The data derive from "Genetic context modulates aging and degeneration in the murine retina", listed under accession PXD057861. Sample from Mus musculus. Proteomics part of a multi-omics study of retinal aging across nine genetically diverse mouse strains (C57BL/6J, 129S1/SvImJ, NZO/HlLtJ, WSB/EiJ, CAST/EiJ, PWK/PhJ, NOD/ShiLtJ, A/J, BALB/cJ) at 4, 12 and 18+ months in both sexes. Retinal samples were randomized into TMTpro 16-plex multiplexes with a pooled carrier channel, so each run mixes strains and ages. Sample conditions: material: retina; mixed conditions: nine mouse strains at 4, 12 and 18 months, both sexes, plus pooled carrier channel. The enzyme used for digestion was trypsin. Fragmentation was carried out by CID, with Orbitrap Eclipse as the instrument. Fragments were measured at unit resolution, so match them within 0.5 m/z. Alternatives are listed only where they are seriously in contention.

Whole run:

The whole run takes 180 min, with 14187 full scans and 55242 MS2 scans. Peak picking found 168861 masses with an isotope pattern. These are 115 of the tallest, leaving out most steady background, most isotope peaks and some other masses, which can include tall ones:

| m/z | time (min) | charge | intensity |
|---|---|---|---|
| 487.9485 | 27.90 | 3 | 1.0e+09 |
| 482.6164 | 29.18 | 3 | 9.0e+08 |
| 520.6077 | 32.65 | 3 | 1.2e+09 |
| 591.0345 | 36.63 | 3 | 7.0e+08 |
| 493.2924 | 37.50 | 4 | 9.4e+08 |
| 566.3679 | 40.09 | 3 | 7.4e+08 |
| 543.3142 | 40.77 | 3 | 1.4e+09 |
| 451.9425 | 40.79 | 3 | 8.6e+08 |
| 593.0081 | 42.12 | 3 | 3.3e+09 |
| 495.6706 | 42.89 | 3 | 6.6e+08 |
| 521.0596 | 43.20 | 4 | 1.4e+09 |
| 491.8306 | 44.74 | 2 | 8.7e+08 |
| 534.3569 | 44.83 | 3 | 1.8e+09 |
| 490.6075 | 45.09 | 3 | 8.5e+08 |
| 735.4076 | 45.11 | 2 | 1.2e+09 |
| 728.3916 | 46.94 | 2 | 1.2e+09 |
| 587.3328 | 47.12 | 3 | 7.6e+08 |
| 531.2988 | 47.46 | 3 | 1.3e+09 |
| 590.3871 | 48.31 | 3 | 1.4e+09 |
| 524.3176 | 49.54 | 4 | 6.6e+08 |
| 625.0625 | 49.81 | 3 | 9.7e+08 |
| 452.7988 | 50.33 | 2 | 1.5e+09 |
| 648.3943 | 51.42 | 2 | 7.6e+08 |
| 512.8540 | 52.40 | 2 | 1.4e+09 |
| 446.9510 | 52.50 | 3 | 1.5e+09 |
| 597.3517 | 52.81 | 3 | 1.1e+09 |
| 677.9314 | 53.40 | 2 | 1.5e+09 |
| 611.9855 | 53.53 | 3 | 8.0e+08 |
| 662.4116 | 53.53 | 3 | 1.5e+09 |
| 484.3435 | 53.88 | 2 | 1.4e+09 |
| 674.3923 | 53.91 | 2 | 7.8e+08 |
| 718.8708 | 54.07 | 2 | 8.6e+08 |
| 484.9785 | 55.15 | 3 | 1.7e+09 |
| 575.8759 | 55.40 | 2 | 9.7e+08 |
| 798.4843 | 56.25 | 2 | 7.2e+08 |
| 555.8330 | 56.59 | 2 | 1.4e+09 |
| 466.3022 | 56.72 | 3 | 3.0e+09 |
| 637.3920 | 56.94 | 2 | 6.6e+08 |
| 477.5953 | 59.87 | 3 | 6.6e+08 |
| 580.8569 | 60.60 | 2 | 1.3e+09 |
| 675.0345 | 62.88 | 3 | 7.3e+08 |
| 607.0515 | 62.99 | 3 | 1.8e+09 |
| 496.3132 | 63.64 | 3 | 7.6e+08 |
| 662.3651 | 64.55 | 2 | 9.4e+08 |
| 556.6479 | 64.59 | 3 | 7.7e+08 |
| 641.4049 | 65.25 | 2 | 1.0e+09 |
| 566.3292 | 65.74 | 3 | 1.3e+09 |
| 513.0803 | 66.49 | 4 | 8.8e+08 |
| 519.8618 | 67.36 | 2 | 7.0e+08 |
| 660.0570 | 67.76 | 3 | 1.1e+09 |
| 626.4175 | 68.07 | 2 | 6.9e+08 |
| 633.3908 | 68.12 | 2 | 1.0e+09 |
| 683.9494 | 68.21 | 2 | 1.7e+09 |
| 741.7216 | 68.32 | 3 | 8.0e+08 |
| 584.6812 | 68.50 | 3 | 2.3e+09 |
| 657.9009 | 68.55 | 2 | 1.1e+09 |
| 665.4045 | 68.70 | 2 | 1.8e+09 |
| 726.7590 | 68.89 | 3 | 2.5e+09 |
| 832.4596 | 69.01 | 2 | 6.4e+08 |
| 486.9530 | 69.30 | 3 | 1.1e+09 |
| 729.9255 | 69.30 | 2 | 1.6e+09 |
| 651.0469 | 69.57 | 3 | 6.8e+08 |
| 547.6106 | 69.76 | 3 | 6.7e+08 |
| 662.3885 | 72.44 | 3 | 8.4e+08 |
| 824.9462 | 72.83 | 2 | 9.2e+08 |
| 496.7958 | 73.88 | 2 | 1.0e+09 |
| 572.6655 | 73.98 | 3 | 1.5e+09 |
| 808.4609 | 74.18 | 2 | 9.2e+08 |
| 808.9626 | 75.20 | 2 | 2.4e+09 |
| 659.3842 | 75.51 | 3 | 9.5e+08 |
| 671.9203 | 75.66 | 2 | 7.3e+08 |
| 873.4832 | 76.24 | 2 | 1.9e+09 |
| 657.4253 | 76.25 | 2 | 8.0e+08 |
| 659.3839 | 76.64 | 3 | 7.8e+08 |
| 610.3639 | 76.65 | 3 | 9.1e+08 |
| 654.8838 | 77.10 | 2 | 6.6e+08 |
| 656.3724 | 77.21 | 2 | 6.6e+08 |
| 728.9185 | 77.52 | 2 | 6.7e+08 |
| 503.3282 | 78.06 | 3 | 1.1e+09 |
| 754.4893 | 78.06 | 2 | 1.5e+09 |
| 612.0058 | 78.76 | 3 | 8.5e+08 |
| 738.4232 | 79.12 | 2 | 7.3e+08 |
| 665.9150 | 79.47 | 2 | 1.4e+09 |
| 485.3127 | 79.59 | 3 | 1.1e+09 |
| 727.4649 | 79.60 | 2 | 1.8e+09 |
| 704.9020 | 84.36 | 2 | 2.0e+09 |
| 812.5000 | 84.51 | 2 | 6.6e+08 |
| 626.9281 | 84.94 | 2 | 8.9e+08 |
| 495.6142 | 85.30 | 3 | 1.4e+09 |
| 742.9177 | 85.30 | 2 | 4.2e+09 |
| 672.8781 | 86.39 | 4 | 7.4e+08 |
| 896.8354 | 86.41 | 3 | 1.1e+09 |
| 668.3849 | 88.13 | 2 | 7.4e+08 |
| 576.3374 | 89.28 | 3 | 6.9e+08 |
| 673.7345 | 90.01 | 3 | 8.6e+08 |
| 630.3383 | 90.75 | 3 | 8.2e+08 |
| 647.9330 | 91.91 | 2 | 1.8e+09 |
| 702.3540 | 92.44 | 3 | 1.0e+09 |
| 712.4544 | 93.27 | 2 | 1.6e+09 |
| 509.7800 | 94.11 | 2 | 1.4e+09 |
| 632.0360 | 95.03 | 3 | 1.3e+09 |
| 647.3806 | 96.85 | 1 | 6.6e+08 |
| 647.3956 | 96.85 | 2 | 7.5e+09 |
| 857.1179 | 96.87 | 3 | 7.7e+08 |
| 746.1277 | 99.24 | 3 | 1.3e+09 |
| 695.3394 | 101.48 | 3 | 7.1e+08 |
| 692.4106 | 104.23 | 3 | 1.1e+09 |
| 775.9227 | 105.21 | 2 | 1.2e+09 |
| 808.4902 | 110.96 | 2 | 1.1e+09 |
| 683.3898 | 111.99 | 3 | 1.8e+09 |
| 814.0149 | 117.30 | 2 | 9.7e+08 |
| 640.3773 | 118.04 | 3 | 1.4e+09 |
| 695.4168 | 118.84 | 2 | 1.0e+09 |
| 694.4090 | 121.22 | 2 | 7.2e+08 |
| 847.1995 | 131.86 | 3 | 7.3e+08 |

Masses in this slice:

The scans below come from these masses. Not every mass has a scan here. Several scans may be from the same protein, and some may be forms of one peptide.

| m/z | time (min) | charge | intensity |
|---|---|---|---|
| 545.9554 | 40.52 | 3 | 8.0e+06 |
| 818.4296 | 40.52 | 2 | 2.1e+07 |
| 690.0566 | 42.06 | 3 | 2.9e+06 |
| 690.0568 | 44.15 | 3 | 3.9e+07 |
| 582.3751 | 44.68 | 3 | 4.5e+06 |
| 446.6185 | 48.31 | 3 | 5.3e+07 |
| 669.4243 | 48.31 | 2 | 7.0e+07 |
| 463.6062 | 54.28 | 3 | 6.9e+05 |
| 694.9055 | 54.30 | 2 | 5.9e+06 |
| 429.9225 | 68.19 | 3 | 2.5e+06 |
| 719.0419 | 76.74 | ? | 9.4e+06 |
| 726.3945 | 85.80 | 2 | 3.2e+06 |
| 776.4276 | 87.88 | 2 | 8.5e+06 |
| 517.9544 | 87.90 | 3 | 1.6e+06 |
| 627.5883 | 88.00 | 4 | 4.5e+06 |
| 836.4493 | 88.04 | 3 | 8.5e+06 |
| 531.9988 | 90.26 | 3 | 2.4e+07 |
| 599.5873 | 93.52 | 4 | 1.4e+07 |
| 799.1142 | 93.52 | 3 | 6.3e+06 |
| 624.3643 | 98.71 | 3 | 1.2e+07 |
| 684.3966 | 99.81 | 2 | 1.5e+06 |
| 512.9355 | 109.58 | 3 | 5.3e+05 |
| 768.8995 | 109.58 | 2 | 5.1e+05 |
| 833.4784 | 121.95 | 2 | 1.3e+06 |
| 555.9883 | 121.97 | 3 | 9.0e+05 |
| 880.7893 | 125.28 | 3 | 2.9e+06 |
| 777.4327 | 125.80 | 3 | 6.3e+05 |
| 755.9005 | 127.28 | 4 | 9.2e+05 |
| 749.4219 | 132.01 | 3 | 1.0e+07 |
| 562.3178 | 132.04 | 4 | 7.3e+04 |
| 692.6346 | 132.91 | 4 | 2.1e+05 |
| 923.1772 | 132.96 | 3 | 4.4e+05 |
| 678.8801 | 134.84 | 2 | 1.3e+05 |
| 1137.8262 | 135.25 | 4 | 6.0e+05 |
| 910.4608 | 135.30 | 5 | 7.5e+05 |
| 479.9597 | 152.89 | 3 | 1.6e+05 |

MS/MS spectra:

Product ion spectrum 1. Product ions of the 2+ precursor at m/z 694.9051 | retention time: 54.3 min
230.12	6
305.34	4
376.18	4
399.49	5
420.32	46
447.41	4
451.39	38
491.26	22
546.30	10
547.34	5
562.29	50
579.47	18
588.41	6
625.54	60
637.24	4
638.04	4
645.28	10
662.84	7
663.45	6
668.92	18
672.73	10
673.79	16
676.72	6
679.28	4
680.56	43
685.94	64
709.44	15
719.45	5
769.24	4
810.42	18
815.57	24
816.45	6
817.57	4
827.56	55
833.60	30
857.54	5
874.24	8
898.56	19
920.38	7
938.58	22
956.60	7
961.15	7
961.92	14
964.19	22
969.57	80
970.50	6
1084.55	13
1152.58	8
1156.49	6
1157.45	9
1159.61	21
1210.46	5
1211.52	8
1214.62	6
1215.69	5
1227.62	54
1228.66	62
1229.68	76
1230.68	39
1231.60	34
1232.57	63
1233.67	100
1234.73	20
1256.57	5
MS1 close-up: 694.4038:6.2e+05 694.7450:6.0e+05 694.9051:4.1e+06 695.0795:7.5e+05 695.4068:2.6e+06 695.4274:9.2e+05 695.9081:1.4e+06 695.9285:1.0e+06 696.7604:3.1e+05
Candidates:
  [TMTpro]-DAAFTQK[TMTpro] 99%
Source protein: Complexin-4 (Cplx4, Q80WM3)
Matched peaks:
m/z 969.57: y(6)
m/z 685.94: precursor-H2O++
m/z 827.56: y(4)
m/z 562.29: b(3)
m/z 420.32: b(1)
m/z 680.56: y(3)
m/z 451.39: y(1)
m/z 491.26: b(2)
m/z 938.58: b(6)
m/z 898.56: y(5)
m/z 579.47: y(2)
m/z 810.42: b(5)
m/z 709.44: b(4)
m/z 970.50: y(6) M+1
m/z 663.45: y(3)-NH3

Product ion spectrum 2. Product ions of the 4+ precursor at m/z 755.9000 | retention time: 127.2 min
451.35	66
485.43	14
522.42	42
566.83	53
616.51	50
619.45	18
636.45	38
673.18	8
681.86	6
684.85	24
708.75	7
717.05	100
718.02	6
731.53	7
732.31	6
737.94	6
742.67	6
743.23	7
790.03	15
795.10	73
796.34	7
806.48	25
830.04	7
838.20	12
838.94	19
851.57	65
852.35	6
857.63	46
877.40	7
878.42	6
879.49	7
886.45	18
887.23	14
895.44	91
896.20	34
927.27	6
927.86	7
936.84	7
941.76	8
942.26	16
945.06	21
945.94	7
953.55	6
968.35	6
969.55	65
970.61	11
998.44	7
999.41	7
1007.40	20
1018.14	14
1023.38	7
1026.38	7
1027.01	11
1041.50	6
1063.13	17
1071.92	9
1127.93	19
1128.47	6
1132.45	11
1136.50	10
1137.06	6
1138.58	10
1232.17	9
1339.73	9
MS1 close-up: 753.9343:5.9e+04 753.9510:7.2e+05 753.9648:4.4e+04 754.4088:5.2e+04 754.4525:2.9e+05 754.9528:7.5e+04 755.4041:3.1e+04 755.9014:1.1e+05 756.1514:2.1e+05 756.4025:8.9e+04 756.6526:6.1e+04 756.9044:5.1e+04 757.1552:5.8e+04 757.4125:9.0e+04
Candidates:
  [TMTpro]-LC[Carbamidomethyl]DLYYVNSPELELEELNAK[TMTpro] 99%
Source protein: [Pyruvate dehydrogenase (acetyl-transferring)] kinase isozyme 1, mitochondrial (Pdk1, Q8BFP9)
Matched peaks:
m/z 717.05: b(9)++
m/z 895.44: y(13)++
m/z 795.10: y(11)++
m/z 451.35: y(1)
m/z 969.55: b(5)
m/z 566.83: b(6)++
m/z 616.51: b(7)++
m/z 522.42: y(2)
m/z 636.45: y(3)
m/z 806.48: b(4)
m/z 945.06: y(14)++
m/z 838.94: y(12)++
m/z 619.45: y(3)-NH3
m/z 886.45: b(12)++
m/z 1063.13: b(15)-H2O++
m/z 942.26: b(13)-H2O++
m/z 485.43: b(5)++
m/z 1027.01: y(15)++
m/z 970.61: b(5) M+1
m/z 1136.50: b(16)++
m/z 1071.92: b(15)++
m/z 731.53: y(4)-H2O
m/z 681.86: y(9)++

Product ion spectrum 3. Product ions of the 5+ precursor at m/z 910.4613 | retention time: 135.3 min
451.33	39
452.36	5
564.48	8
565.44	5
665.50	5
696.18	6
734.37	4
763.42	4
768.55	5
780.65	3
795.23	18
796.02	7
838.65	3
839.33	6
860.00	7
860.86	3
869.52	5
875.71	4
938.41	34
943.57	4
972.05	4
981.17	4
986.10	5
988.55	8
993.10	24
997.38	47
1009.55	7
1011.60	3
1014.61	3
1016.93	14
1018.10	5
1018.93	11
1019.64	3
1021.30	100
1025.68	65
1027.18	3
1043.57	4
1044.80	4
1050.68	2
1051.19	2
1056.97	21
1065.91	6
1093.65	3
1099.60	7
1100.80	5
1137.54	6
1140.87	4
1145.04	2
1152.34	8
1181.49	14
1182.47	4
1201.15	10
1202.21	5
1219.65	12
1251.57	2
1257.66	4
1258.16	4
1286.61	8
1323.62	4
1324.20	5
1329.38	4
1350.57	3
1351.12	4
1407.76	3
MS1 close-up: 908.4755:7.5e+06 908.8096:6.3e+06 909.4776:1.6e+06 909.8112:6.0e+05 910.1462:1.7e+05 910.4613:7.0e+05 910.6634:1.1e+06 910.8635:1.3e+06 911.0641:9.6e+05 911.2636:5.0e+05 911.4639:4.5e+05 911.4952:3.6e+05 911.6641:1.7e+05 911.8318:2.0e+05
Candidates:
  [TMTpro]-MVDEDQDEEEEK[TMTpro]DSILGQLQNLQNMDLDTIK[TMTpro] 90%
Source protein: Complexin-4 (Cplx4, Q80WM3)
Matched peaks:
m/z 451.33: y(1)
m/z 1201.15: b(15)++
m/z 564.48: y(2)
m/z 1137.54: b(7)
m/z 452.36: y(1) M+1
m/z 665.50: y(3)
m/z 780.65: y(4)

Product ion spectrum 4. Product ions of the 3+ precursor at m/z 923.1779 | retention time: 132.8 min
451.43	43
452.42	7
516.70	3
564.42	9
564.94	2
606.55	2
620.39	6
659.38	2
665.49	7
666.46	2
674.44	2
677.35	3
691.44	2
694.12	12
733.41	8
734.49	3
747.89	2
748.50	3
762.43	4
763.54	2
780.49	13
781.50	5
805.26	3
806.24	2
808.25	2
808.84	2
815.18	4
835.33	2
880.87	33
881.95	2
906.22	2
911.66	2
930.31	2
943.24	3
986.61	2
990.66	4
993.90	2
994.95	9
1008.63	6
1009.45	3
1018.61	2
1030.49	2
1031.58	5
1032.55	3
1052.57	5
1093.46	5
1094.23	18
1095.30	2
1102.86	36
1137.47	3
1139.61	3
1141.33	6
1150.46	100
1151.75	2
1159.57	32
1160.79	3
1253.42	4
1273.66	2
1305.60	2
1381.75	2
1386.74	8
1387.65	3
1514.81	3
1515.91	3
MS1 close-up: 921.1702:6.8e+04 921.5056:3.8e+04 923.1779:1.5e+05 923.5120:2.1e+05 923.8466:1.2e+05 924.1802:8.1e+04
Relative to scan 3, the neutral mass is about 1780.76 Da lighter. The peaks in common include that scan's y(1), y(2), y(3) and y(4).
Candidates:
  [TMTpro]-DSILGQLQNLQNMDLDTIK[TMTpro] 99%
Source protein: Complexin-4 (Cplx4, Q80WM3)
Matched peaks:
m/z 1150.46: b(18)-H2O++
m/z 451.43: y(1)
m/z 1102.86: b(17)++
m/z 880.87: b(13)++
m/z 1159.57: b(18)++ or b(8)
m/z 780.49: y(4)
m/z 694.12: b(10)++
m/z 994.95: b(15)++
m/z 564.42: y(2)
m/z 733.41: b(4)
m/z 1386.74: b(10)
m/z 452.42: y(1) M+1
m/z 665.49: y(3)
m/z 620.39: b(3)
m/z 1008.63: y(6)
m/z 1031.58: b(7)
m/z 781.50: y(4) M+1
m/z 815.18: b(12)++
m/z 990.66: y(6)-H2O
m/z 1515.91: b(11) M+1
m/z 734.49: b(4) M+1
m/z 1514.81: b(11)
m/z 1387.65: b(10) M+1
m/z 1139.61: y(7)
m/z 1032.55: b(7) M+1
m/z 1009.45: y(6) M+1
m/z 1273.66: b(9)
m/z 666.46: y(3) M+1
m/z 1381.75: y(9)

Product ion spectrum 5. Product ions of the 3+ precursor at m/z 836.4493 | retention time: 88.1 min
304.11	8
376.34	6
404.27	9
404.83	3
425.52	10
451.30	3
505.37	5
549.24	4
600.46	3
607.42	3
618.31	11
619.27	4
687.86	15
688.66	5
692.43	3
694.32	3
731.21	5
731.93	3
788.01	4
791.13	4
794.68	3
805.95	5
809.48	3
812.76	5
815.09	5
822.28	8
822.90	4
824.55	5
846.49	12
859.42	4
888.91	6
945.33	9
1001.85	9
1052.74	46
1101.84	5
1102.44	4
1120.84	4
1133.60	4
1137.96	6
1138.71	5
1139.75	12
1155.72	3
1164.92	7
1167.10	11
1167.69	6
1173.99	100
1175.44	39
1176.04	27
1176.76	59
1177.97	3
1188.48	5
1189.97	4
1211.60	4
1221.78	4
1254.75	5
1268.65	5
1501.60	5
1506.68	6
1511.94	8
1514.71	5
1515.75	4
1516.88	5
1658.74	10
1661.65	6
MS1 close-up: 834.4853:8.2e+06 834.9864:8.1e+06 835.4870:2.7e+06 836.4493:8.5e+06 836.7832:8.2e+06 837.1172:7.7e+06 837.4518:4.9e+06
Candidates:
  [TMTpro]-VTLLDGTEYSC[Carbamidomethyl]DLEK[TMTpro]R 99%
Source protein: Band 4.1-like protein 2 (Epb41l2, O70318)
Matched peaks:
m/z 1052.74: y(15)++
m/z 687.86: y(8)++
m/z 846.49: b(5)
m/z 618.31: b(3)
m/z 1167.10: b(15)++
m/z 425.52: y(4)++
m/z 1658.74: b(12)
m/z 404.27: b(1)
m/z 945.33: y(13)++
m/z 1001.85: y(14)++
m/z 822.28: y(11)-H2O++
m/z 888.91: y(12)++
m/z 1661.65: y(11)
m/z 376.34: a(1)
m/z 505.37: b(2)
m/z 1133.60: b(8)
m/z 1211.60: y(7)
m/z 619.27: b(3) M+1
m/z 692.43: b(10)++
m/z 600.46: b(3)-H2O
m/z 607.42: y(2)

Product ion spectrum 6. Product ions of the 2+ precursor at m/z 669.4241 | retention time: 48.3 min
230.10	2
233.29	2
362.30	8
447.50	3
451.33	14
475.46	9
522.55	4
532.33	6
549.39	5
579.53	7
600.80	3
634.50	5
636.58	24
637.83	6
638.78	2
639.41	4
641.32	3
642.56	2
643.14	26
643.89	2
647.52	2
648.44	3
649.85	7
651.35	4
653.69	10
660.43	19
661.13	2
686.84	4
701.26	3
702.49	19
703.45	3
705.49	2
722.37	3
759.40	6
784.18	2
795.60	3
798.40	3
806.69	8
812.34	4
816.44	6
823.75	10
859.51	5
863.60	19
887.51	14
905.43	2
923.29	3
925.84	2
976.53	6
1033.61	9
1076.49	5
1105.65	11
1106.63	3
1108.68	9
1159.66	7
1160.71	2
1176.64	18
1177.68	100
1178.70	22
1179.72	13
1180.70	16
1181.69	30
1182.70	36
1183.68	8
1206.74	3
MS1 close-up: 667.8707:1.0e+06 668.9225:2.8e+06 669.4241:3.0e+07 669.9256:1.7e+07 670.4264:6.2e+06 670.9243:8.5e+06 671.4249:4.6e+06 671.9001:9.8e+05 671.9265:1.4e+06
Candidates:
  [TMTpro]-GILNGQK[TMTpro] 90%
Source protein: Tyrosine-protein kinase BAZ1B (Baz1b, Q9Z277)
Matched peaks:
m/z 636.58: y(3)
m/z 702.49: b(4)
m/z 863.60: y(5)
m/z 660.43: precursor-H2O++
m/z 451.33: y(1)
m/z 887.51: b(6)
m/z 475.46: b(2)
m/z 362.30: b(1)
m/z 579.53: y(2)
m/z 759.40: b(5)
m/z 976.53: y(6)
m/z 447.50: a(2)
m/z 703.45: b(4) M+1

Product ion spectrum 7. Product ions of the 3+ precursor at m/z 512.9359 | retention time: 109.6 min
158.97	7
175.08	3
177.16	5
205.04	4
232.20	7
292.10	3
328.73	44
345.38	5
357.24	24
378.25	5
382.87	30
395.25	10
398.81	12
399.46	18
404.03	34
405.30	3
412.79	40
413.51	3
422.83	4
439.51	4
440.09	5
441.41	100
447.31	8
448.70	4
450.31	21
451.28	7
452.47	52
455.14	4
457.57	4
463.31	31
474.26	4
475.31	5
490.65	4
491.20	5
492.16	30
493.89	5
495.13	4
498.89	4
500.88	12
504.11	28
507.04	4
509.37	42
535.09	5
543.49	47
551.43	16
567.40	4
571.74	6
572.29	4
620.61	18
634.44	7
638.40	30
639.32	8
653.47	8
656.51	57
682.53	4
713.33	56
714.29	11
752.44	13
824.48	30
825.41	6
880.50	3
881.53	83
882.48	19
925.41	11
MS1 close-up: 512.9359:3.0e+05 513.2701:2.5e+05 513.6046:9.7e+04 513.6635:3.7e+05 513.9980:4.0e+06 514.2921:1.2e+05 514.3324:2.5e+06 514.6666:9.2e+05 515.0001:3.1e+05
Candidates:
  [TMTpro]-VFSWGFGGYGR 99%
Source protein: Protein RCC2 (Rcc2, Q8BK67)
Matched peaks:
m/z 441.41: b(5)++
m/z 881.53: b(5)
m/z 656.51: y(6)
m/z 713.33: y(7)
m/z 452.47: y(4)
m/z 543.49: b(7)++
m/z 328.73: y(6)++
m/z 509.37: y(5)
m/z 824.48: b(4)
m/z 638.40: b(3)
m/z 357.24: y(7)++
m/z 450.31: y(8)++
m/z 882.48: b(5) M+1
m/z 551.43: b(2)
m/z 714.29: y(7) M+1
m/z 395.25: y(3)
m/z 639.32: b(3) M+1
m/z 653.47: b(9)++
m/z 232.20: y(2)
m/z 825.41: b(4) M+1
m/z 493.89: y(9)++
m/z 378.25: y(3)-NH3
m/z 567.40: y(10)++
m/z 175.08: y(1)

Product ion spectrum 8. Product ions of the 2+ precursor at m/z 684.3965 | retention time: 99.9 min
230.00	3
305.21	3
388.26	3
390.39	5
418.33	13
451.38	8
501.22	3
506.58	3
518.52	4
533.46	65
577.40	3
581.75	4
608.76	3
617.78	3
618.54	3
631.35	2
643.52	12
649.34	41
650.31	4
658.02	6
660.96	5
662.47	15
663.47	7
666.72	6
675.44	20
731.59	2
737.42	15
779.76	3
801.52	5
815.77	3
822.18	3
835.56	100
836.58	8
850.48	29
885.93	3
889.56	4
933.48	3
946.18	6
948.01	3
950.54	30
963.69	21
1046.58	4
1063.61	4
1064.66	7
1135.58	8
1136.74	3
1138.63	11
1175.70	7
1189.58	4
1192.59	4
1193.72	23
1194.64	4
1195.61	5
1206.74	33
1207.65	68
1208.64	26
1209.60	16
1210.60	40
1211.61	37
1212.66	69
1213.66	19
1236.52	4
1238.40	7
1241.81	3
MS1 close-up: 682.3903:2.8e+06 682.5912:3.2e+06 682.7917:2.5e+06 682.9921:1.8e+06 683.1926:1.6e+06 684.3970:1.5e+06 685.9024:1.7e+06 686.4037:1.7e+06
Candidates:
  [TMTpro]-LDGFILTER 99%
Source protein: Serine/threonine-protein kinase ULK3 (Ulk3, Q3U3Q1)
Matched peaks:
m/z 835.56: y(7)
m/z 533.46: b(2)
m/z 950.54: y(8)
m/z 850.48: b(5)
m/z 1193.72: b(8)
m/z 963.69: b(6)
m/z 675.44: precursor-H2O++
m/z 737.42: b(4)
m/z 418.33: b(1)
m/z 836.58: y(7) M+1
m/z 1175.70: b(8)-H2O
m/z 1064.66: b(7)
m/z 390.39: a(1)
m/z 1194.64: b(8) M+1
m/z 1046.58: b(7)-H2O
m/z 388.26: y(3)-NH3
m/z 501.22: y(4)-NH3
m/z 933.48: y(8)-NH3
m/z 631.35: y(5)

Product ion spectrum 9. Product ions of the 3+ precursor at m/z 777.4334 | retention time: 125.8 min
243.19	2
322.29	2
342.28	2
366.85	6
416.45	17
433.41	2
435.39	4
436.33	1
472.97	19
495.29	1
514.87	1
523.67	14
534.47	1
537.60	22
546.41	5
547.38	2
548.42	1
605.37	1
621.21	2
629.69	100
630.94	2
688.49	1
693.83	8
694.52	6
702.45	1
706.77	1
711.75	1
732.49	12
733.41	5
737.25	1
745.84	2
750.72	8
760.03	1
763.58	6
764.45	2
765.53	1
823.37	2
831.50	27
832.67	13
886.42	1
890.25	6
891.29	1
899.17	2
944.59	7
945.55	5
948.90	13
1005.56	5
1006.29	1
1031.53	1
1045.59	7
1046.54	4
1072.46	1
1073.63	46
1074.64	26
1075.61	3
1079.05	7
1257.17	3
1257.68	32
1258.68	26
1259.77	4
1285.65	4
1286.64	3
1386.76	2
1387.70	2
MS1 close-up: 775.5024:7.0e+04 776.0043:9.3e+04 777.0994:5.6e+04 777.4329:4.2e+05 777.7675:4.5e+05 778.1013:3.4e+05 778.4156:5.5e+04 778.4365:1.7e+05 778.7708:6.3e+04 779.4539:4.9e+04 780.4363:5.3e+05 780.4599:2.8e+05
Candidates:
  [TMTpro]-QIWVLEPDPGQGTAVLFR 99%
Source protein: Fascin-2 (Fscn2, Q32M02)
Matched peaks:
m/z 629.69: y(12)++
m/z 1073.63: b(6)
m/z 1257.68: y(12)
m/z 831.50: b(4)
m/z 1258.68: y(12) M+1
m/z 1074.64: b(6) M+1
m/z 537.60: b(6)++
m/z 472.97: b(5)++
m/z 416.45: b(4)++
m/z 523.67: y(10)++
m/z 948.90: b(15)++
m/z 832.67: b(4) M+1
m/z 732.49: b(3)
m/z 693.83: y(13)++
m/z 944.59: b(5)
m/z 1045.59: y(10)
m/z 763.58: y(7)
m/z 945.55: b(5) M+1
m/z 546.41: b(2)
m/z 733.41: b(3) M+1
m/z 435.39: y(3)
m/z 1046.54: y(10) M+1
m/z 1285.65: b(8)
m/z 1286.64: b(8) M+1
m/z 547.38: b(2) M+1
m/z 322.29: y(2)
m/z 433.41: b(1)
m/z 764.45: y(7) M+1
m/z 1386.76: y(13)
m/z 436.33: y(3) M+1

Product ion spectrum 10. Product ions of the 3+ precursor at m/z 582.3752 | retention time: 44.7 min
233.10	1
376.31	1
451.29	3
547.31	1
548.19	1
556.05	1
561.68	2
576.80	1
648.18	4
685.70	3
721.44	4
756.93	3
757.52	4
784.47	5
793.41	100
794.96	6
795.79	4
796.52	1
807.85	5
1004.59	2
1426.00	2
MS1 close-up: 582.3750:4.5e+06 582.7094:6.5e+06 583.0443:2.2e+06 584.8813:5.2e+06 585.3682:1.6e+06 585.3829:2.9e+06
Candidates:
  [TMTpro]-AATSNLK[TMTpro]K[TMTpro] 80%
Source protein: Serine/threonine-protein phosphatase 2A 65 kDa regulatory subunit A alpha isoform (Ppp2r1a, Q76MZ3), if the peptide is right
Matched peaks:
m/z 721.44: a(5)
m/z 648.18: b(7)++
m/z 685.70: y(7)++
m/z 451.29: y(1)
m/z 376.31: b(1)

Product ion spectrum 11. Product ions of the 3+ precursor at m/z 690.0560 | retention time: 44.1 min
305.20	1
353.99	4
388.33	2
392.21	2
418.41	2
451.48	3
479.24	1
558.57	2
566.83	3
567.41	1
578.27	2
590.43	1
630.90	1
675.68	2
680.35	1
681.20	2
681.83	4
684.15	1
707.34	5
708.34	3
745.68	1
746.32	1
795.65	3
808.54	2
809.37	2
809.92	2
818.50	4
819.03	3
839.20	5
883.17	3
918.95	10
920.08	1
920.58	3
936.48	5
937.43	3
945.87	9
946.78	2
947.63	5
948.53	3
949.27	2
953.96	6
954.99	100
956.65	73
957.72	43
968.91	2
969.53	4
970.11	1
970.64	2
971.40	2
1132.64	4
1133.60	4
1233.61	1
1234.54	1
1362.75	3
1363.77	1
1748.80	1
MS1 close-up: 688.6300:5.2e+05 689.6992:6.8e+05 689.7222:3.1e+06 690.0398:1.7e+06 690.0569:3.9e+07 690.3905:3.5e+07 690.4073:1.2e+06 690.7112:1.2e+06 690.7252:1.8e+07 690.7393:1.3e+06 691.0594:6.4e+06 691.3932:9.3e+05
Candidates:
  [TMTpro]-SSVETQPAEEVRK[TMTpro] 99%
Source protein: Band 4.1-like protein 2 (Epb41l2, O70318)
Matched peaks:
m/z 839.20: y(12)++
m/z 936.48: b(6)
m/z 707.34: b(4)
m/z 947.63: y(5)-NH3
m/z 353.99: y(3)++
m/z 818.50: y(4)-NH3
m/z 1132.64: y(7)
m/z 795.65: y(11)++
m/z 937.43: b(6) M+1
m/z 1362.75: b(10)
m/z 566.83: y(7)++
m/z 948.53: y(5)-NH3 M+1
m/z 708.34: b(4) M+1
m/z 578.27: b(3)
m/z 809.37: b(12)++
m/z 392.21: b(1)
m/z 1233.61: b(9)
m/z 1363.77: b(10) M+1
m/z 479.24: b(2)
m/z 1234.54: b(9) M+1

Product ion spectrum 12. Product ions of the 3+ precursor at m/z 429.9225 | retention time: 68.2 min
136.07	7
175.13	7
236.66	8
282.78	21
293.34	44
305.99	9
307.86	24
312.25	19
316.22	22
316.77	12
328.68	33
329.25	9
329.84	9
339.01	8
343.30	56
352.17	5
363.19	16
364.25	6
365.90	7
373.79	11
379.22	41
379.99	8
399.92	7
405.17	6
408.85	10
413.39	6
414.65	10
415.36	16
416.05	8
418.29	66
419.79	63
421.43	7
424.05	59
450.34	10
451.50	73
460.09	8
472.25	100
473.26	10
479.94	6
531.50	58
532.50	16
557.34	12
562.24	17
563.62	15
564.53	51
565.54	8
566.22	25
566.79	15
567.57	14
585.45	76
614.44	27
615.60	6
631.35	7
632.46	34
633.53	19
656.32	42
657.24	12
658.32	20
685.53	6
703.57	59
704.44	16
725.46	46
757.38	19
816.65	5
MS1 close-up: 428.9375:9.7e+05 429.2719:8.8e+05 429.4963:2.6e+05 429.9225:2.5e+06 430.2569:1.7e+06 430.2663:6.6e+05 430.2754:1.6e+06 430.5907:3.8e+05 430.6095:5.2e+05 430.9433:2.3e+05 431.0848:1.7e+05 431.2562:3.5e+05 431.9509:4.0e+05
Candidates:
  [TMTpro]-ILTALC[Carbamidomethyl]HR 99%
Source protein: Tyrosine-protein kinase BAZ1B (Baz1b, Q9Z277)
Matched peaks:
m/z 472.25: y(3)
m/z 585.45: y(4)
m/z 418.29: b(1)
m/z 424.05: precursor-H2O+++
m/z 703.57: b(4)
m/z 531.50: b(2)
m/z 343.30: b(4)-H2O++
m/z 293.34: y(4)++
m/z 656.32: y(5)
m/z 379.22: y(6)++
m/z 632.46: b(3)
m/z 328.68: y(5)++
m/z 614.44: b(3)-H2O
m/z 312.25: y(2)
m/z 633.53: b(3) M+1
m/z 757.38: y(6)
m/z 532.50: b(2) M+1
m/z 704.44: b(4) M+1
m/z 557.34: b(7)++
m/z 657.24: y(5) M+1
m/z 408.85: b(5)++
m/z 473.26: y(3) M+1
m/z 236.66: y(3)++
m/z 399.92: b(5)-H2O++
m/z 175.13: y(1)
m/z 685.53: b(4)-H2O
m/z 615.60: b(3)-H2O M+1
m/z 479.94: b(6)-H2O++
m/z 816.65: b(5)

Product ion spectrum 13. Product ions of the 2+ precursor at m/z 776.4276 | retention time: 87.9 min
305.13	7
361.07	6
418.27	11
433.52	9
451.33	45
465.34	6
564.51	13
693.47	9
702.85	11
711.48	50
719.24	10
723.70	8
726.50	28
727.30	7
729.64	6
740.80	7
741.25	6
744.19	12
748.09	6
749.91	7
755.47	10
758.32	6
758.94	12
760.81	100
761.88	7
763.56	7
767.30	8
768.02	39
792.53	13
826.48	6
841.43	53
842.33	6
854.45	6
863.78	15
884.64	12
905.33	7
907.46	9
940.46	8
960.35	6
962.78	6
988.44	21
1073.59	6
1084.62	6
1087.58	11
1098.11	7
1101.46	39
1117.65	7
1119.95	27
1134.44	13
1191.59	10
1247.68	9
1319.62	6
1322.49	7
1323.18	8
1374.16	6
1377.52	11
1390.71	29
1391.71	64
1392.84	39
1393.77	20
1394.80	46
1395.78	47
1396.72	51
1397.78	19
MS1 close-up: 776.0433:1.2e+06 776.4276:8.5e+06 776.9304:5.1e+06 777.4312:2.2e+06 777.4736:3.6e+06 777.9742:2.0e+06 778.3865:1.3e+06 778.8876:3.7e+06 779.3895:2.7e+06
Candidates:
  [TMTpro]-C[Carbamidomethyl]FNDFIK[TMTpro] 90%
Matched peaks:
m/z 841.43: b(4)
m/z 711.48: y(3)
m/z 451.33: y(1)
m/z 1101.46: b(6)
m/z 726.50: b(3)
m/z 988.44: b(5)
m/z 564.51: y(2)
m/z 1087.58: y(6)
m/z 693.47: y(3)-H2O
m/z 940.46: y(5)
m/z 767.30: precursor-H2O++
m/z 727.30: b(3) M+1
m/z 842.33: b(4) M+1
m/z 465.34: b(1)
m/z 826.48: y(4)
m/z 1084.62: b(6)-NH3
m/z 1073.59: a(6)

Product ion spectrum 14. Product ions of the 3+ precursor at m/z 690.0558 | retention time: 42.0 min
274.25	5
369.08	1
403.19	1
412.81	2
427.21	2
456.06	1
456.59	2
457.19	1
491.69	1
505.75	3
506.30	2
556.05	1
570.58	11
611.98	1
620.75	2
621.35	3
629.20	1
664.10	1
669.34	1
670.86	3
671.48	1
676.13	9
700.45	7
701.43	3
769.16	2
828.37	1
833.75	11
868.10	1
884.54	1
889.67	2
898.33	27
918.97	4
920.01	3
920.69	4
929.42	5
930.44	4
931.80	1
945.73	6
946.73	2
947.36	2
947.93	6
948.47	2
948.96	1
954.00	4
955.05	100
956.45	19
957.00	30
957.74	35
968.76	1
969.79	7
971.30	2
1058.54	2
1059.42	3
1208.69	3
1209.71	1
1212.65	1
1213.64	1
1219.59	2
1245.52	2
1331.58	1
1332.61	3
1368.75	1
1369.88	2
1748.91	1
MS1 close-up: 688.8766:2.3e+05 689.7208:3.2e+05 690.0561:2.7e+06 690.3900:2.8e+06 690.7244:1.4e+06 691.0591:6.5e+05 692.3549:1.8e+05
Candidates:
  [TMTpro]-K[TMTpro]SSVETQPAEEVR 99%
Source protein: Band 4.1-like protein 2 (Epb41l2, O70318)
Matched peaks:
m/z 898.33: b(11)++
m/z 570.58: b(5)++ or y(10)-H2O++
m/z 833.75: b(10)++
m/z 676.13: b(7)-H2O++
m/z 700.45: y(6)
m/z 947.93: b(12)++
m/z 274.25: y(2)
m/z 929.42: y(8)
m/z 701.43: y(6) M+1
m/z 505.75: b(4)++
m/z 769.16: b(9)++
m/z 1058.54: y(9)

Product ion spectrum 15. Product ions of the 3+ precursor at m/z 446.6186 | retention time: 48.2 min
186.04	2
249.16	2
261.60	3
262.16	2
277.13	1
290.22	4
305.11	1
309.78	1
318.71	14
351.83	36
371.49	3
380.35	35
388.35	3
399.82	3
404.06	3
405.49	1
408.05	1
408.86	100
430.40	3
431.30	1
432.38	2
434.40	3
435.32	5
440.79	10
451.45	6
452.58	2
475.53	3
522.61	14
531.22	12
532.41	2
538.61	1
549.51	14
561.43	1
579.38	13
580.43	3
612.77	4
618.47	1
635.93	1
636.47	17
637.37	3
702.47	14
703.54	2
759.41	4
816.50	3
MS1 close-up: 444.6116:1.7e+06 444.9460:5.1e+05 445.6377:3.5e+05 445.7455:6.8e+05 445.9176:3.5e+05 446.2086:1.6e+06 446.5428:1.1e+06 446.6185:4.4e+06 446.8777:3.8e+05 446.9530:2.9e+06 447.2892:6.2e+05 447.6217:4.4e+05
The same neutral mass as scan 6, in a different charge state and at about the same time. Recurring here: scan 6's b(2), b(4), b(5), y(1), y(2) and y(3).
Candidates:
  [TMTpro]-GILNGQK[TMTpro] 85%
Source protein: Tyrosine-protein kinase BAZ1B (Baz1b, Q9Z277)
Matched peaks:
m/z 351.83: b(4)++
m/z 380.35: b(5)++
m/z 636.47: y(3)
m/z 318.71: y(3)++
m/z 702.47: b(4)
m/z 579.38: y(2)
m/z 440.79: precursor-H2O+++
m/z 451.45: y(1)
m/z 435.32: b(6)-H2O++
m/z 290.22: y(2)++
m/z 759.41: b(5)
m/z 580.43: y(2) M+1
m/z 637.37: y(3) M+1
m/z 475.53: b(2)
m/z 434.40: y(1)-NH3
m/z 432.38: y(5)++
m/z 703.54: b(4) M+1
m/z 452.58: y(1) M+1

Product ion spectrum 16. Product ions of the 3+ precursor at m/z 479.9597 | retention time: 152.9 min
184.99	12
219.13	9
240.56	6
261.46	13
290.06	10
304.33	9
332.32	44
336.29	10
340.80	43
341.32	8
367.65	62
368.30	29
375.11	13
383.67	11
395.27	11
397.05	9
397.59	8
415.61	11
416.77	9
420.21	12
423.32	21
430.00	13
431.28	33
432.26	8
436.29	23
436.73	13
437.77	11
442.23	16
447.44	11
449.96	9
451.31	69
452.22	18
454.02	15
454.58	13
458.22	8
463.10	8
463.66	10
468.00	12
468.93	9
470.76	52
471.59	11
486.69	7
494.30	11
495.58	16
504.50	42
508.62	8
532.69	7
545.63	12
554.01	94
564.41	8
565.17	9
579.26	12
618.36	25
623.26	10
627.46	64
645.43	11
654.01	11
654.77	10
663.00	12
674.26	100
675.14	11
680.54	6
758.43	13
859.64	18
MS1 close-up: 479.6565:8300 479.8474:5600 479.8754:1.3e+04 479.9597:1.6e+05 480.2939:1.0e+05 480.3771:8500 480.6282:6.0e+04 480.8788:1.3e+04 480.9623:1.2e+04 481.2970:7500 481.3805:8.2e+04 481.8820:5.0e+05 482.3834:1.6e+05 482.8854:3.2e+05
Candidates:
  [Acetyl]-AAFVTLLTGAK[TMTpro] 99%
Source protein: aldose reductase (Akr1b10, Q8BIV6)
Matched peaks:
m/z 554.01: y(8)++
m/z 451.31: y(1)
m/z 627.46: y(9)++
m/z 332.32: b(3)
m/z 340.80: y(4)++
m/z 504.50: y(7)++
m/z 431.28: b(4)
m/z 452.22: y(1) M+1
m/z 859.64: b(8)
m/z 454.02: y(6)++
m/z 758.43: b(7)
m/z 663.00: y(10)++
m/z 579.26: y(3)
m/z 494.30: b(10)++
m/z 645.43: b(6)
m/z 432.26: b(4) M+1
m/z 397.59: y(5)++
m/z 680.54: y(4)

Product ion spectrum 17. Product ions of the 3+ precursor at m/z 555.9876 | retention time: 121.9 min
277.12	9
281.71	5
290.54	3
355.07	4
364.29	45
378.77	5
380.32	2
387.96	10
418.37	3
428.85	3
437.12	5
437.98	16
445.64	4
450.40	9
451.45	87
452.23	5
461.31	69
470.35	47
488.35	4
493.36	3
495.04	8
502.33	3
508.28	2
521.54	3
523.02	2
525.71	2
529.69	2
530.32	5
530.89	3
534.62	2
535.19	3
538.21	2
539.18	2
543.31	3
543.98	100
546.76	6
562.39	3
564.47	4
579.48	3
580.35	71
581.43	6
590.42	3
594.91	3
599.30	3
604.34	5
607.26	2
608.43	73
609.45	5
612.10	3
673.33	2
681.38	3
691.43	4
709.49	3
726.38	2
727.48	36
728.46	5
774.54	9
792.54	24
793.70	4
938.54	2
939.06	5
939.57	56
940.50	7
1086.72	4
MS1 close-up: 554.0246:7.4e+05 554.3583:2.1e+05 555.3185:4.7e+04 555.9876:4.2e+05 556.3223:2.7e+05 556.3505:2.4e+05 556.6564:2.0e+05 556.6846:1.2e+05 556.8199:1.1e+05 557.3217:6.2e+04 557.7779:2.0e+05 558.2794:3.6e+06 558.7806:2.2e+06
Candidates:
  [TMTpro]-LWSTFFEK[TMTpro] 99%
Source protein: aldose reductase (Akr1b10, Q8BIV6)
Matched peaks:
m/z 543.98: b(6)++
m/z 451.45: y(1)
m/z 608.43: b(7)++
m/z 580.35: y(2)
m/z 461.31: b(5)-H2O++
m/z 939.57: b(5)
m/z 470.35: b(5)++
m/z 364.29: y(3)++
m/z 727.48: y(3)
m/z 792.54: b(4)
m/z 437.98: y(4)++
m/z 387.96: b(4)-H2O++
m/z 774.54: b(4)-H2O
m/z 940.50: b(5) M+1
m/z 581.43: y(2) M+1
m/z 604.34: b(2)
m/z 728.46: y(3) M+1
m/z 488.35: y(5)++
m/z 1086.72: b(6)
m/z 691.43: b(3)
m/z 793.70: b(4) M+1
m/z 562.39: y(2)-H2O
m/z 709.49: y(3)-H2O
m/z 418.37: b(1)

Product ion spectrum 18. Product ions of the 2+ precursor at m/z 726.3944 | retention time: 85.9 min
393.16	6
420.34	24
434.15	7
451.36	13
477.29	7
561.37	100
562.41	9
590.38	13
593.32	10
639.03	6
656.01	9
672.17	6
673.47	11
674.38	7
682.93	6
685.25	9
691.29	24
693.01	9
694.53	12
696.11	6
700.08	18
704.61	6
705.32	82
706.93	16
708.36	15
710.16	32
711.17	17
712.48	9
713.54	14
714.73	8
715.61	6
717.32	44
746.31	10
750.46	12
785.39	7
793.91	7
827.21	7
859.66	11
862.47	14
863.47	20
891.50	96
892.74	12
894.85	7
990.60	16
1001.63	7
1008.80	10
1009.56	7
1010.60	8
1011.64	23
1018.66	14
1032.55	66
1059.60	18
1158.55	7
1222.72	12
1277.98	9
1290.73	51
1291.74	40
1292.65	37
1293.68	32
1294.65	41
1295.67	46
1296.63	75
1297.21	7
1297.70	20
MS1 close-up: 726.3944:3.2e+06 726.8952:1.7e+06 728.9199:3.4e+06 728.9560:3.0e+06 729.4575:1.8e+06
Candidates:
  [TMTpro]-DGIWDVSVTR 99%
Source protein: WD repeat-containing protein 37 (Wdr37, Q8CBE3)
Matched peaks:
m/z 561.37: y(5)
m/z 891.50: b(5)
m/z 1032.55: y(9)
m/z 717.32: precursor-H2O++
m/z 420.34: b(1)
m/z 863.47: a(5)
m/z 1059.60: b(7)-H2O
m/z 990.60: b(6)
m/z 862.47: y(7)
m/z 590.38: b(3)
m/z 477.29: b(2)
m/z 1158.55: b(8)-H2O

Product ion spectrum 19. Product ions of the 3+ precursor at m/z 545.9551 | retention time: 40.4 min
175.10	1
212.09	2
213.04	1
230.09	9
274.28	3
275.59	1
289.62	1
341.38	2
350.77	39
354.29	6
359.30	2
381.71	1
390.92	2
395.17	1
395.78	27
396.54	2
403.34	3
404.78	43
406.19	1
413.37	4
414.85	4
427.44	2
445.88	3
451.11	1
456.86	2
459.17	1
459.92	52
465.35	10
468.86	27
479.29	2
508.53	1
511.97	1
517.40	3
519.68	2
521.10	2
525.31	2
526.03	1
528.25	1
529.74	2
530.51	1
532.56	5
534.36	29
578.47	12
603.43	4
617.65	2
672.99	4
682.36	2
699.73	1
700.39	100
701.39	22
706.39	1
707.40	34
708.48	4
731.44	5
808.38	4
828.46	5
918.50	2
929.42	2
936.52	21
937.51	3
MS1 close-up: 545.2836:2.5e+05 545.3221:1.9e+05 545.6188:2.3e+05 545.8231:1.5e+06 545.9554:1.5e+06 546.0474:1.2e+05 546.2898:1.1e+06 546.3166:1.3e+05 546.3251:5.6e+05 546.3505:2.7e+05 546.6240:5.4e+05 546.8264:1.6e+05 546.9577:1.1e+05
Against scan 14, the neutral mass is about 432.30 Da lighter. Recurring here: that scan's y(2), y(6) and y(8). Moved by the same mass, divided by the ion's charge: that scan's b(12)++ to 731.44 (b(11)++ here).
Candidates:
  [TMTpro]-SSVETQPAEEVR 99%
Source protein: Band 4.1-like protein 2 (Epb41l2, O70318)
Matched peaks:
m/z 700.39: y(6)
m/z 459.92: b(6)-H2O++
m/z 404.78: b(5)++
m/z 350.77: y(6)++
m/z 707.40: b(4)
m/z 468.86: b(6)++
m/z 701.39: y(6) M+1
m/z 936.52: b(6)
m/z 578.47: b(3)
m/z 465.35: y(8)++
m/z 354.29: b(4)++
m/z 731.44: b(11)++
m/z 828.46: y(7)
m/z 603.43: y(5)
m/z 808.38: b(5)
m/z 414.85: y(7)++
m/z 672.99: b(10)-H2O++
m/z 708.48: b(4) M+1
m/z 274.28: y(2)
m/z 403.34: y(3)
m/z 937.51: b(6) M+1
m/z 517.40: b(7)++
m/z 918.50: b(6)-H2O
m/z 929.42: y(8)

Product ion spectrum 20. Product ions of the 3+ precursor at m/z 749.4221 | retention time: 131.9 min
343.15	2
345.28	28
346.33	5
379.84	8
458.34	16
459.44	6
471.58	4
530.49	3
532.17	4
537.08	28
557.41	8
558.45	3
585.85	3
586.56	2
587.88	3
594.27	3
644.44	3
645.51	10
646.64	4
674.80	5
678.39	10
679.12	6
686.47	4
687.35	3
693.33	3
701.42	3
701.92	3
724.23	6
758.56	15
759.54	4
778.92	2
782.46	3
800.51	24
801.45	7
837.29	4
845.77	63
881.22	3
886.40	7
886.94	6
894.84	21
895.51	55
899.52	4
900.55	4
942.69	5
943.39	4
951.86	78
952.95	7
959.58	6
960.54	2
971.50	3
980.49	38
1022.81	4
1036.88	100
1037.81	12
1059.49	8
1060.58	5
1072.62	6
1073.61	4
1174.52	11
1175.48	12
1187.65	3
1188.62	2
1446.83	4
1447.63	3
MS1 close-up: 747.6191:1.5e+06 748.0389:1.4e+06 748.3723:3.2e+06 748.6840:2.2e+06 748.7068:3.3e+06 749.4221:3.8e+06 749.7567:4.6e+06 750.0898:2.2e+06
Candidates:
  [TMTpro]-LNIISNLDC[Carbamidomethyl]VNEVIGIR 99%
Source protein: Serine/threonine-protein phosphatase 2A 65 kDa regulatory subunit A alpha isoform (Ppp2r1a, Q76MZ3) (or a close relative)
Matched peaks:
m/z 1036.88: b(16)++
m/z 951.86: b(14)++
m/z 845.77: b(12)++
m/z 980.49: b(15)++
m/z 345.28: y(3)
m/z 537.08: b(7)++
m/z 800.51: y(7)
m/z 894.84: b(13)++
m/z 458.34: y(4)
m/z 758.56: b(4)
m/z 1174.52: y(10)
m/z 645.51: b(3)
m/z 379.84: b(4)++
m/z 557.41: y(5)
m/z 959.58: b(6)
m/z 1072.62: b(7)
m/z 459.44: y(4) M+1
m/z 759.54: b(4) M+1
m/z 899.52: y(8)
m/z 686.47: y(6)
m/z 1073.61: b(7) M+1
m/z 1446.83: b(10)
m/z 646.64: b(3) M+1
m/z 530.49: y(9)++
m/z 644.44: y(11)++
m/z 782.46: y(7)-H2O
m/z 701.42: y(12)++
m/z 558.45: y(5) M+1
m/z 1187.65: b(8)
m/z 587.88: y(10)++
m/z 1447.63: b(10) M+1
m/z 1188.62: b(8) M+1
m/z 960.54: b(6) M+1

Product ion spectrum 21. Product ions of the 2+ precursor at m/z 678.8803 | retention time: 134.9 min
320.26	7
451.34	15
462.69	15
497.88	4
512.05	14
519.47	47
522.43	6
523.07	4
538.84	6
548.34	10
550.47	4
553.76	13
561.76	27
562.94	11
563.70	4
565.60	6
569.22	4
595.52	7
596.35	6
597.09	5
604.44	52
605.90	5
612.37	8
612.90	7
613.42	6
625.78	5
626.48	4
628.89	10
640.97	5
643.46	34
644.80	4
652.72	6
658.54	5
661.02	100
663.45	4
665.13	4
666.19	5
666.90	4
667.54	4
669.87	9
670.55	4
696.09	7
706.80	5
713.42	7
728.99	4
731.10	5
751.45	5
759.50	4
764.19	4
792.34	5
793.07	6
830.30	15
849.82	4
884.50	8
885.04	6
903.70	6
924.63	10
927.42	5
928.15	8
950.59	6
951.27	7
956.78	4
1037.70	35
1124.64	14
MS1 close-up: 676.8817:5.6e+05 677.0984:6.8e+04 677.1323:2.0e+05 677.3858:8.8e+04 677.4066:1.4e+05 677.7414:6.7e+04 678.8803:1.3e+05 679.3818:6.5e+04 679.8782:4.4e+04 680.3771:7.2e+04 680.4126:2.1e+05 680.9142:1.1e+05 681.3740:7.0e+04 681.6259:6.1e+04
Candidates: not identified

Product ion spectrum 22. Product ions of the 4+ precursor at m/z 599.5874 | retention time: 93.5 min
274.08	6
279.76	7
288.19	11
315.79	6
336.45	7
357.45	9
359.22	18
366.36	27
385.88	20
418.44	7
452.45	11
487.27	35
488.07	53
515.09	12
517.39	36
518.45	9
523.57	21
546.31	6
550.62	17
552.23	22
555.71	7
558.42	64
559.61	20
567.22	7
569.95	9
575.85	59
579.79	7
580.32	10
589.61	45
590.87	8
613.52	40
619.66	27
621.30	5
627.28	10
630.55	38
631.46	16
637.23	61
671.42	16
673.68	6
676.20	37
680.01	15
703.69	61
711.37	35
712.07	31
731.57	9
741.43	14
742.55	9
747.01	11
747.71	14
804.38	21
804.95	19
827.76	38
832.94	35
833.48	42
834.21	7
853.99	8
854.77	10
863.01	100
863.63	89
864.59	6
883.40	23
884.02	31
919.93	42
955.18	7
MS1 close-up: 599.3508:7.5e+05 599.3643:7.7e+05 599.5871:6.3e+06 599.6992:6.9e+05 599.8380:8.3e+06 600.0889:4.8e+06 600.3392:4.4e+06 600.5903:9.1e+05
Candidates:
  [TMTpro]-IVITGDAALDHDQALAQAIR 99%
Source protein: Band 4.1-like protein 2 (Epb41l2, O70318)
Matched peaks:
m/z 863.01: b(14)++
m/z 558.42: y(5)
m/z 637.23: b(10)++
m/z 589.61: y(17)+++
m/z 919.93: b(15)++
m/z 827.76: b(13)++
m/z 630.55: b(3)
m/z 676.20: y(12)++
m/z 517.39: b(2)
m/z 711.37: y(13)++
m/z 487.27: y(4)
m/z 832.94: y(16)++
m/z 619.66: y(11)++
m/z 883.40: y(17)++
m/z 804.38: y(15)++
m/z 559.61: y(5) M+1
m/z 359.22: y(3)
m/z 631.46: b(3) M+1
m/z 671.42: y(6)
m/z 288.19: y(2)
m/z 747.01: y(14)++
m/z 627.28: y(18)+++
m/z 731.57: b(4)
m/z 518.45: b(2) M+1
m/z 853.99: b(14)-H2O++
m/z 955.18: b(16)++
m/z 418.44: b(1)
m/z 279.76: y(5)++
m/z 336.45: y(6)++
m/z 555.71: y(16)+++

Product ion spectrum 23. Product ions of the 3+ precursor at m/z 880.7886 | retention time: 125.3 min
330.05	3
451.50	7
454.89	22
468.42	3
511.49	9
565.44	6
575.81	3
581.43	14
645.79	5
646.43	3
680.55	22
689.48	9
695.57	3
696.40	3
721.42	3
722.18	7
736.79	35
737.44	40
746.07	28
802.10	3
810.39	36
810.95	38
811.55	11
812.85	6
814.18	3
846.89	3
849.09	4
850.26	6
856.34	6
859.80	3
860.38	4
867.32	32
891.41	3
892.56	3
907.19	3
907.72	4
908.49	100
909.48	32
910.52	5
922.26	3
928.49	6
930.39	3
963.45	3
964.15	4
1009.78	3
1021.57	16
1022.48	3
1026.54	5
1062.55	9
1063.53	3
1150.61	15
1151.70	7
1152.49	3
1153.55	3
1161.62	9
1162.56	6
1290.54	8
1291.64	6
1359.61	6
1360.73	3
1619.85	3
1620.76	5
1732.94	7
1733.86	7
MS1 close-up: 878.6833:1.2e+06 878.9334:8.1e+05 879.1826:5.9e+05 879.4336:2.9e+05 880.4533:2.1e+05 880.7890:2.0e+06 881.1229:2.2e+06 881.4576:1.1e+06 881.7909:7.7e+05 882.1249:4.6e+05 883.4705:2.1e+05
Candidates: unassigned

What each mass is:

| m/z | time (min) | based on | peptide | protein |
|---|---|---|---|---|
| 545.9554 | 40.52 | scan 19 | [TMTpro]-SSVETQPAEEVR | Epb41l2 |
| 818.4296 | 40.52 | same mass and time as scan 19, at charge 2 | [TMTpro]-SSVETQPAEEVR | Epb41l2 |
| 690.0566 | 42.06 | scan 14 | [TMTpro]-K[TMTpro]SSVETQPAEEVR | Epb41l2 |
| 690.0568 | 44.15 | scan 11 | [TMTpro]-SSVETQPAEEVRK[TMTpro] | Epb41l2 |
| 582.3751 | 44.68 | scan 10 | [TMTpro]-AATSNLK[TMTpro]K[TMTpro] (uncertain) | Ppp2r1a, if the peptide is right |
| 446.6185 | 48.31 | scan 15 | [TMTpro]-GILNGQK[TMTpro] | Baz1b |
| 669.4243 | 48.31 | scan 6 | [TMTpro]-GILNGQK[TMTpro] | Baz1b |
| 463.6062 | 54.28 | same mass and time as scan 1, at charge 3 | [TMTpro]-DAAFTQK[TMTpro] | Cplx4 |
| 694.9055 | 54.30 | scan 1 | [TMTpro]-DAAFTQK[TMTpro] | Cplx4 |
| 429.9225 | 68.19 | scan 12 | [TMTpro]-ILTALC[Carbamidomethyl]HR | Baz1b |
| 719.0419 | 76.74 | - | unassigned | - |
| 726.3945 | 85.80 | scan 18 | [TMTpro]-DGIWDVSVTR | Wdr37 |
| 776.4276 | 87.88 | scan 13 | [TMTpro]-C[Carbamidomethyl]FNDFIK[TMTpro] | - |
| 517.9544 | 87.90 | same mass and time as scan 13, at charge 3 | [TMTpro]-C[Carbamidomethyl]FNDFIK[TMTpro] | - |
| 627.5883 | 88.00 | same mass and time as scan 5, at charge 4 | [TMTpro]-VTLLDGTEYSC[Carbamidomethyl]DLEK[TMTpro]R | Epb41l2 |
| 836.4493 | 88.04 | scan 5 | [TMTpro]-VTLLDGTEYSC[Carbamidomethyl]DLEK[TMTpro]R | Epb41l2 |
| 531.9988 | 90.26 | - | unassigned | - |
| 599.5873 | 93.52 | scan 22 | [TMTpro]-IVITGDAALDHDQALAQAIR | Epb41l2 |
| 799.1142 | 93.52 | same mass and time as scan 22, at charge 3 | [TMTpro]-IVITGDAALDHDQALAQAIR | Epb41l2 |
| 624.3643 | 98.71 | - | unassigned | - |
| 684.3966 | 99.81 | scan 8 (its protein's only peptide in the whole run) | [TMTpro]-LDGFILTER | Ulk3 (rests on one peptide) |
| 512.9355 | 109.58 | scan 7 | [TMTpro]-VFSWGFGGYGR | Rcc2 |
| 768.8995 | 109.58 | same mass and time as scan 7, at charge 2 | [TMTpro]-VFSWGFGGYGR | Rcc2 |
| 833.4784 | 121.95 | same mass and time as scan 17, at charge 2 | [TMTpro]-LWSTFFEK[TMTpro] | Akr1b10 |
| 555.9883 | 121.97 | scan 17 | [TMTpro]-LWSTFFEK[TMTpro] | Akr1b10 |
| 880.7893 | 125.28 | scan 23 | unassigned | - |
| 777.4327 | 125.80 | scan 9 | [TMTpro]-QIWVLEPDPGQGTAVLFR | Fscn2 |
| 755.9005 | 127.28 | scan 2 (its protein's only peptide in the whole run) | [TMTpro]-LC[Carbamidomethyl]DLYYVNSPELELEELNAK[TMTpro] | Pdk1 (rests on one peptide) |
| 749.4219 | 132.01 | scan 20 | [TMTpro]-LNIISNLDC[Carbamidomethyl]VNEVIGIR | Ppp2r1a (or a close relative) |
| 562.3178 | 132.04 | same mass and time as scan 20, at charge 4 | [TMTpro]-LNIISNLDC[Carbamidomethyl]VNEVIGIR | Ppp2r1a (or a close relative) |
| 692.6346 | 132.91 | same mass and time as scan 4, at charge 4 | [TMTpro]-DSILGQLQNLQNMDLDTIK[TMTpro] | Cplx4 |
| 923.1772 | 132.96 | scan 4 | [TMTpro]-DSILGQLQNLQNMDLDTIK[TMTpro] | Cplx4 |
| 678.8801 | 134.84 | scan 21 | unassigned | - |
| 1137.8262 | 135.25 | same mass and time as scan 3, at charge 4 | [TMTpro]-MVDEDQDEEEEK[TMTpro]DSILGQLQNLQNMDLDTIK[TMTpro] | Cplx4 |
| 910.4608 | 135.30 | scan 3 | [TMTpro]-MVDEDQDEEEEK[TMTpro]DSILGQLQNLQNMDLDTIK[TMTpro] | Cplx4 |
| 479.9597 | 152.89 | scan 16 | [Acetyl]-AAFVTLLTGAK[TMTpro] | Akr1b10 |

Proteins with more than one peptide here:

- Scans 1, 3 and 4: 3 peptides of Complexin-4 (Cplx4, Q80WM3). These scans cover residues 60-66 and 109-139 of its 160 residues.
- Scans 5, 11, 14, 19 and 22: 5 peptides of Band 4.1-like protein 2 (Epb41l2, O70318). These scans cover residues 151-164, 215-230 and 941-960 of its 988 residues.
- Scans 6, 12 and 15: 2 peptides of Tyrosine-protein kinase BAZ1B (Baz1b, Q9Z277). These scans cover residues 411-417 and 749-756 of its 1479 residues.
- Scans 16 and 17: 2 peptides of aldose reductase (Akr1b10, Q8BIV6). These scans cover residues 2-12 and 79-86 of its 316 residues.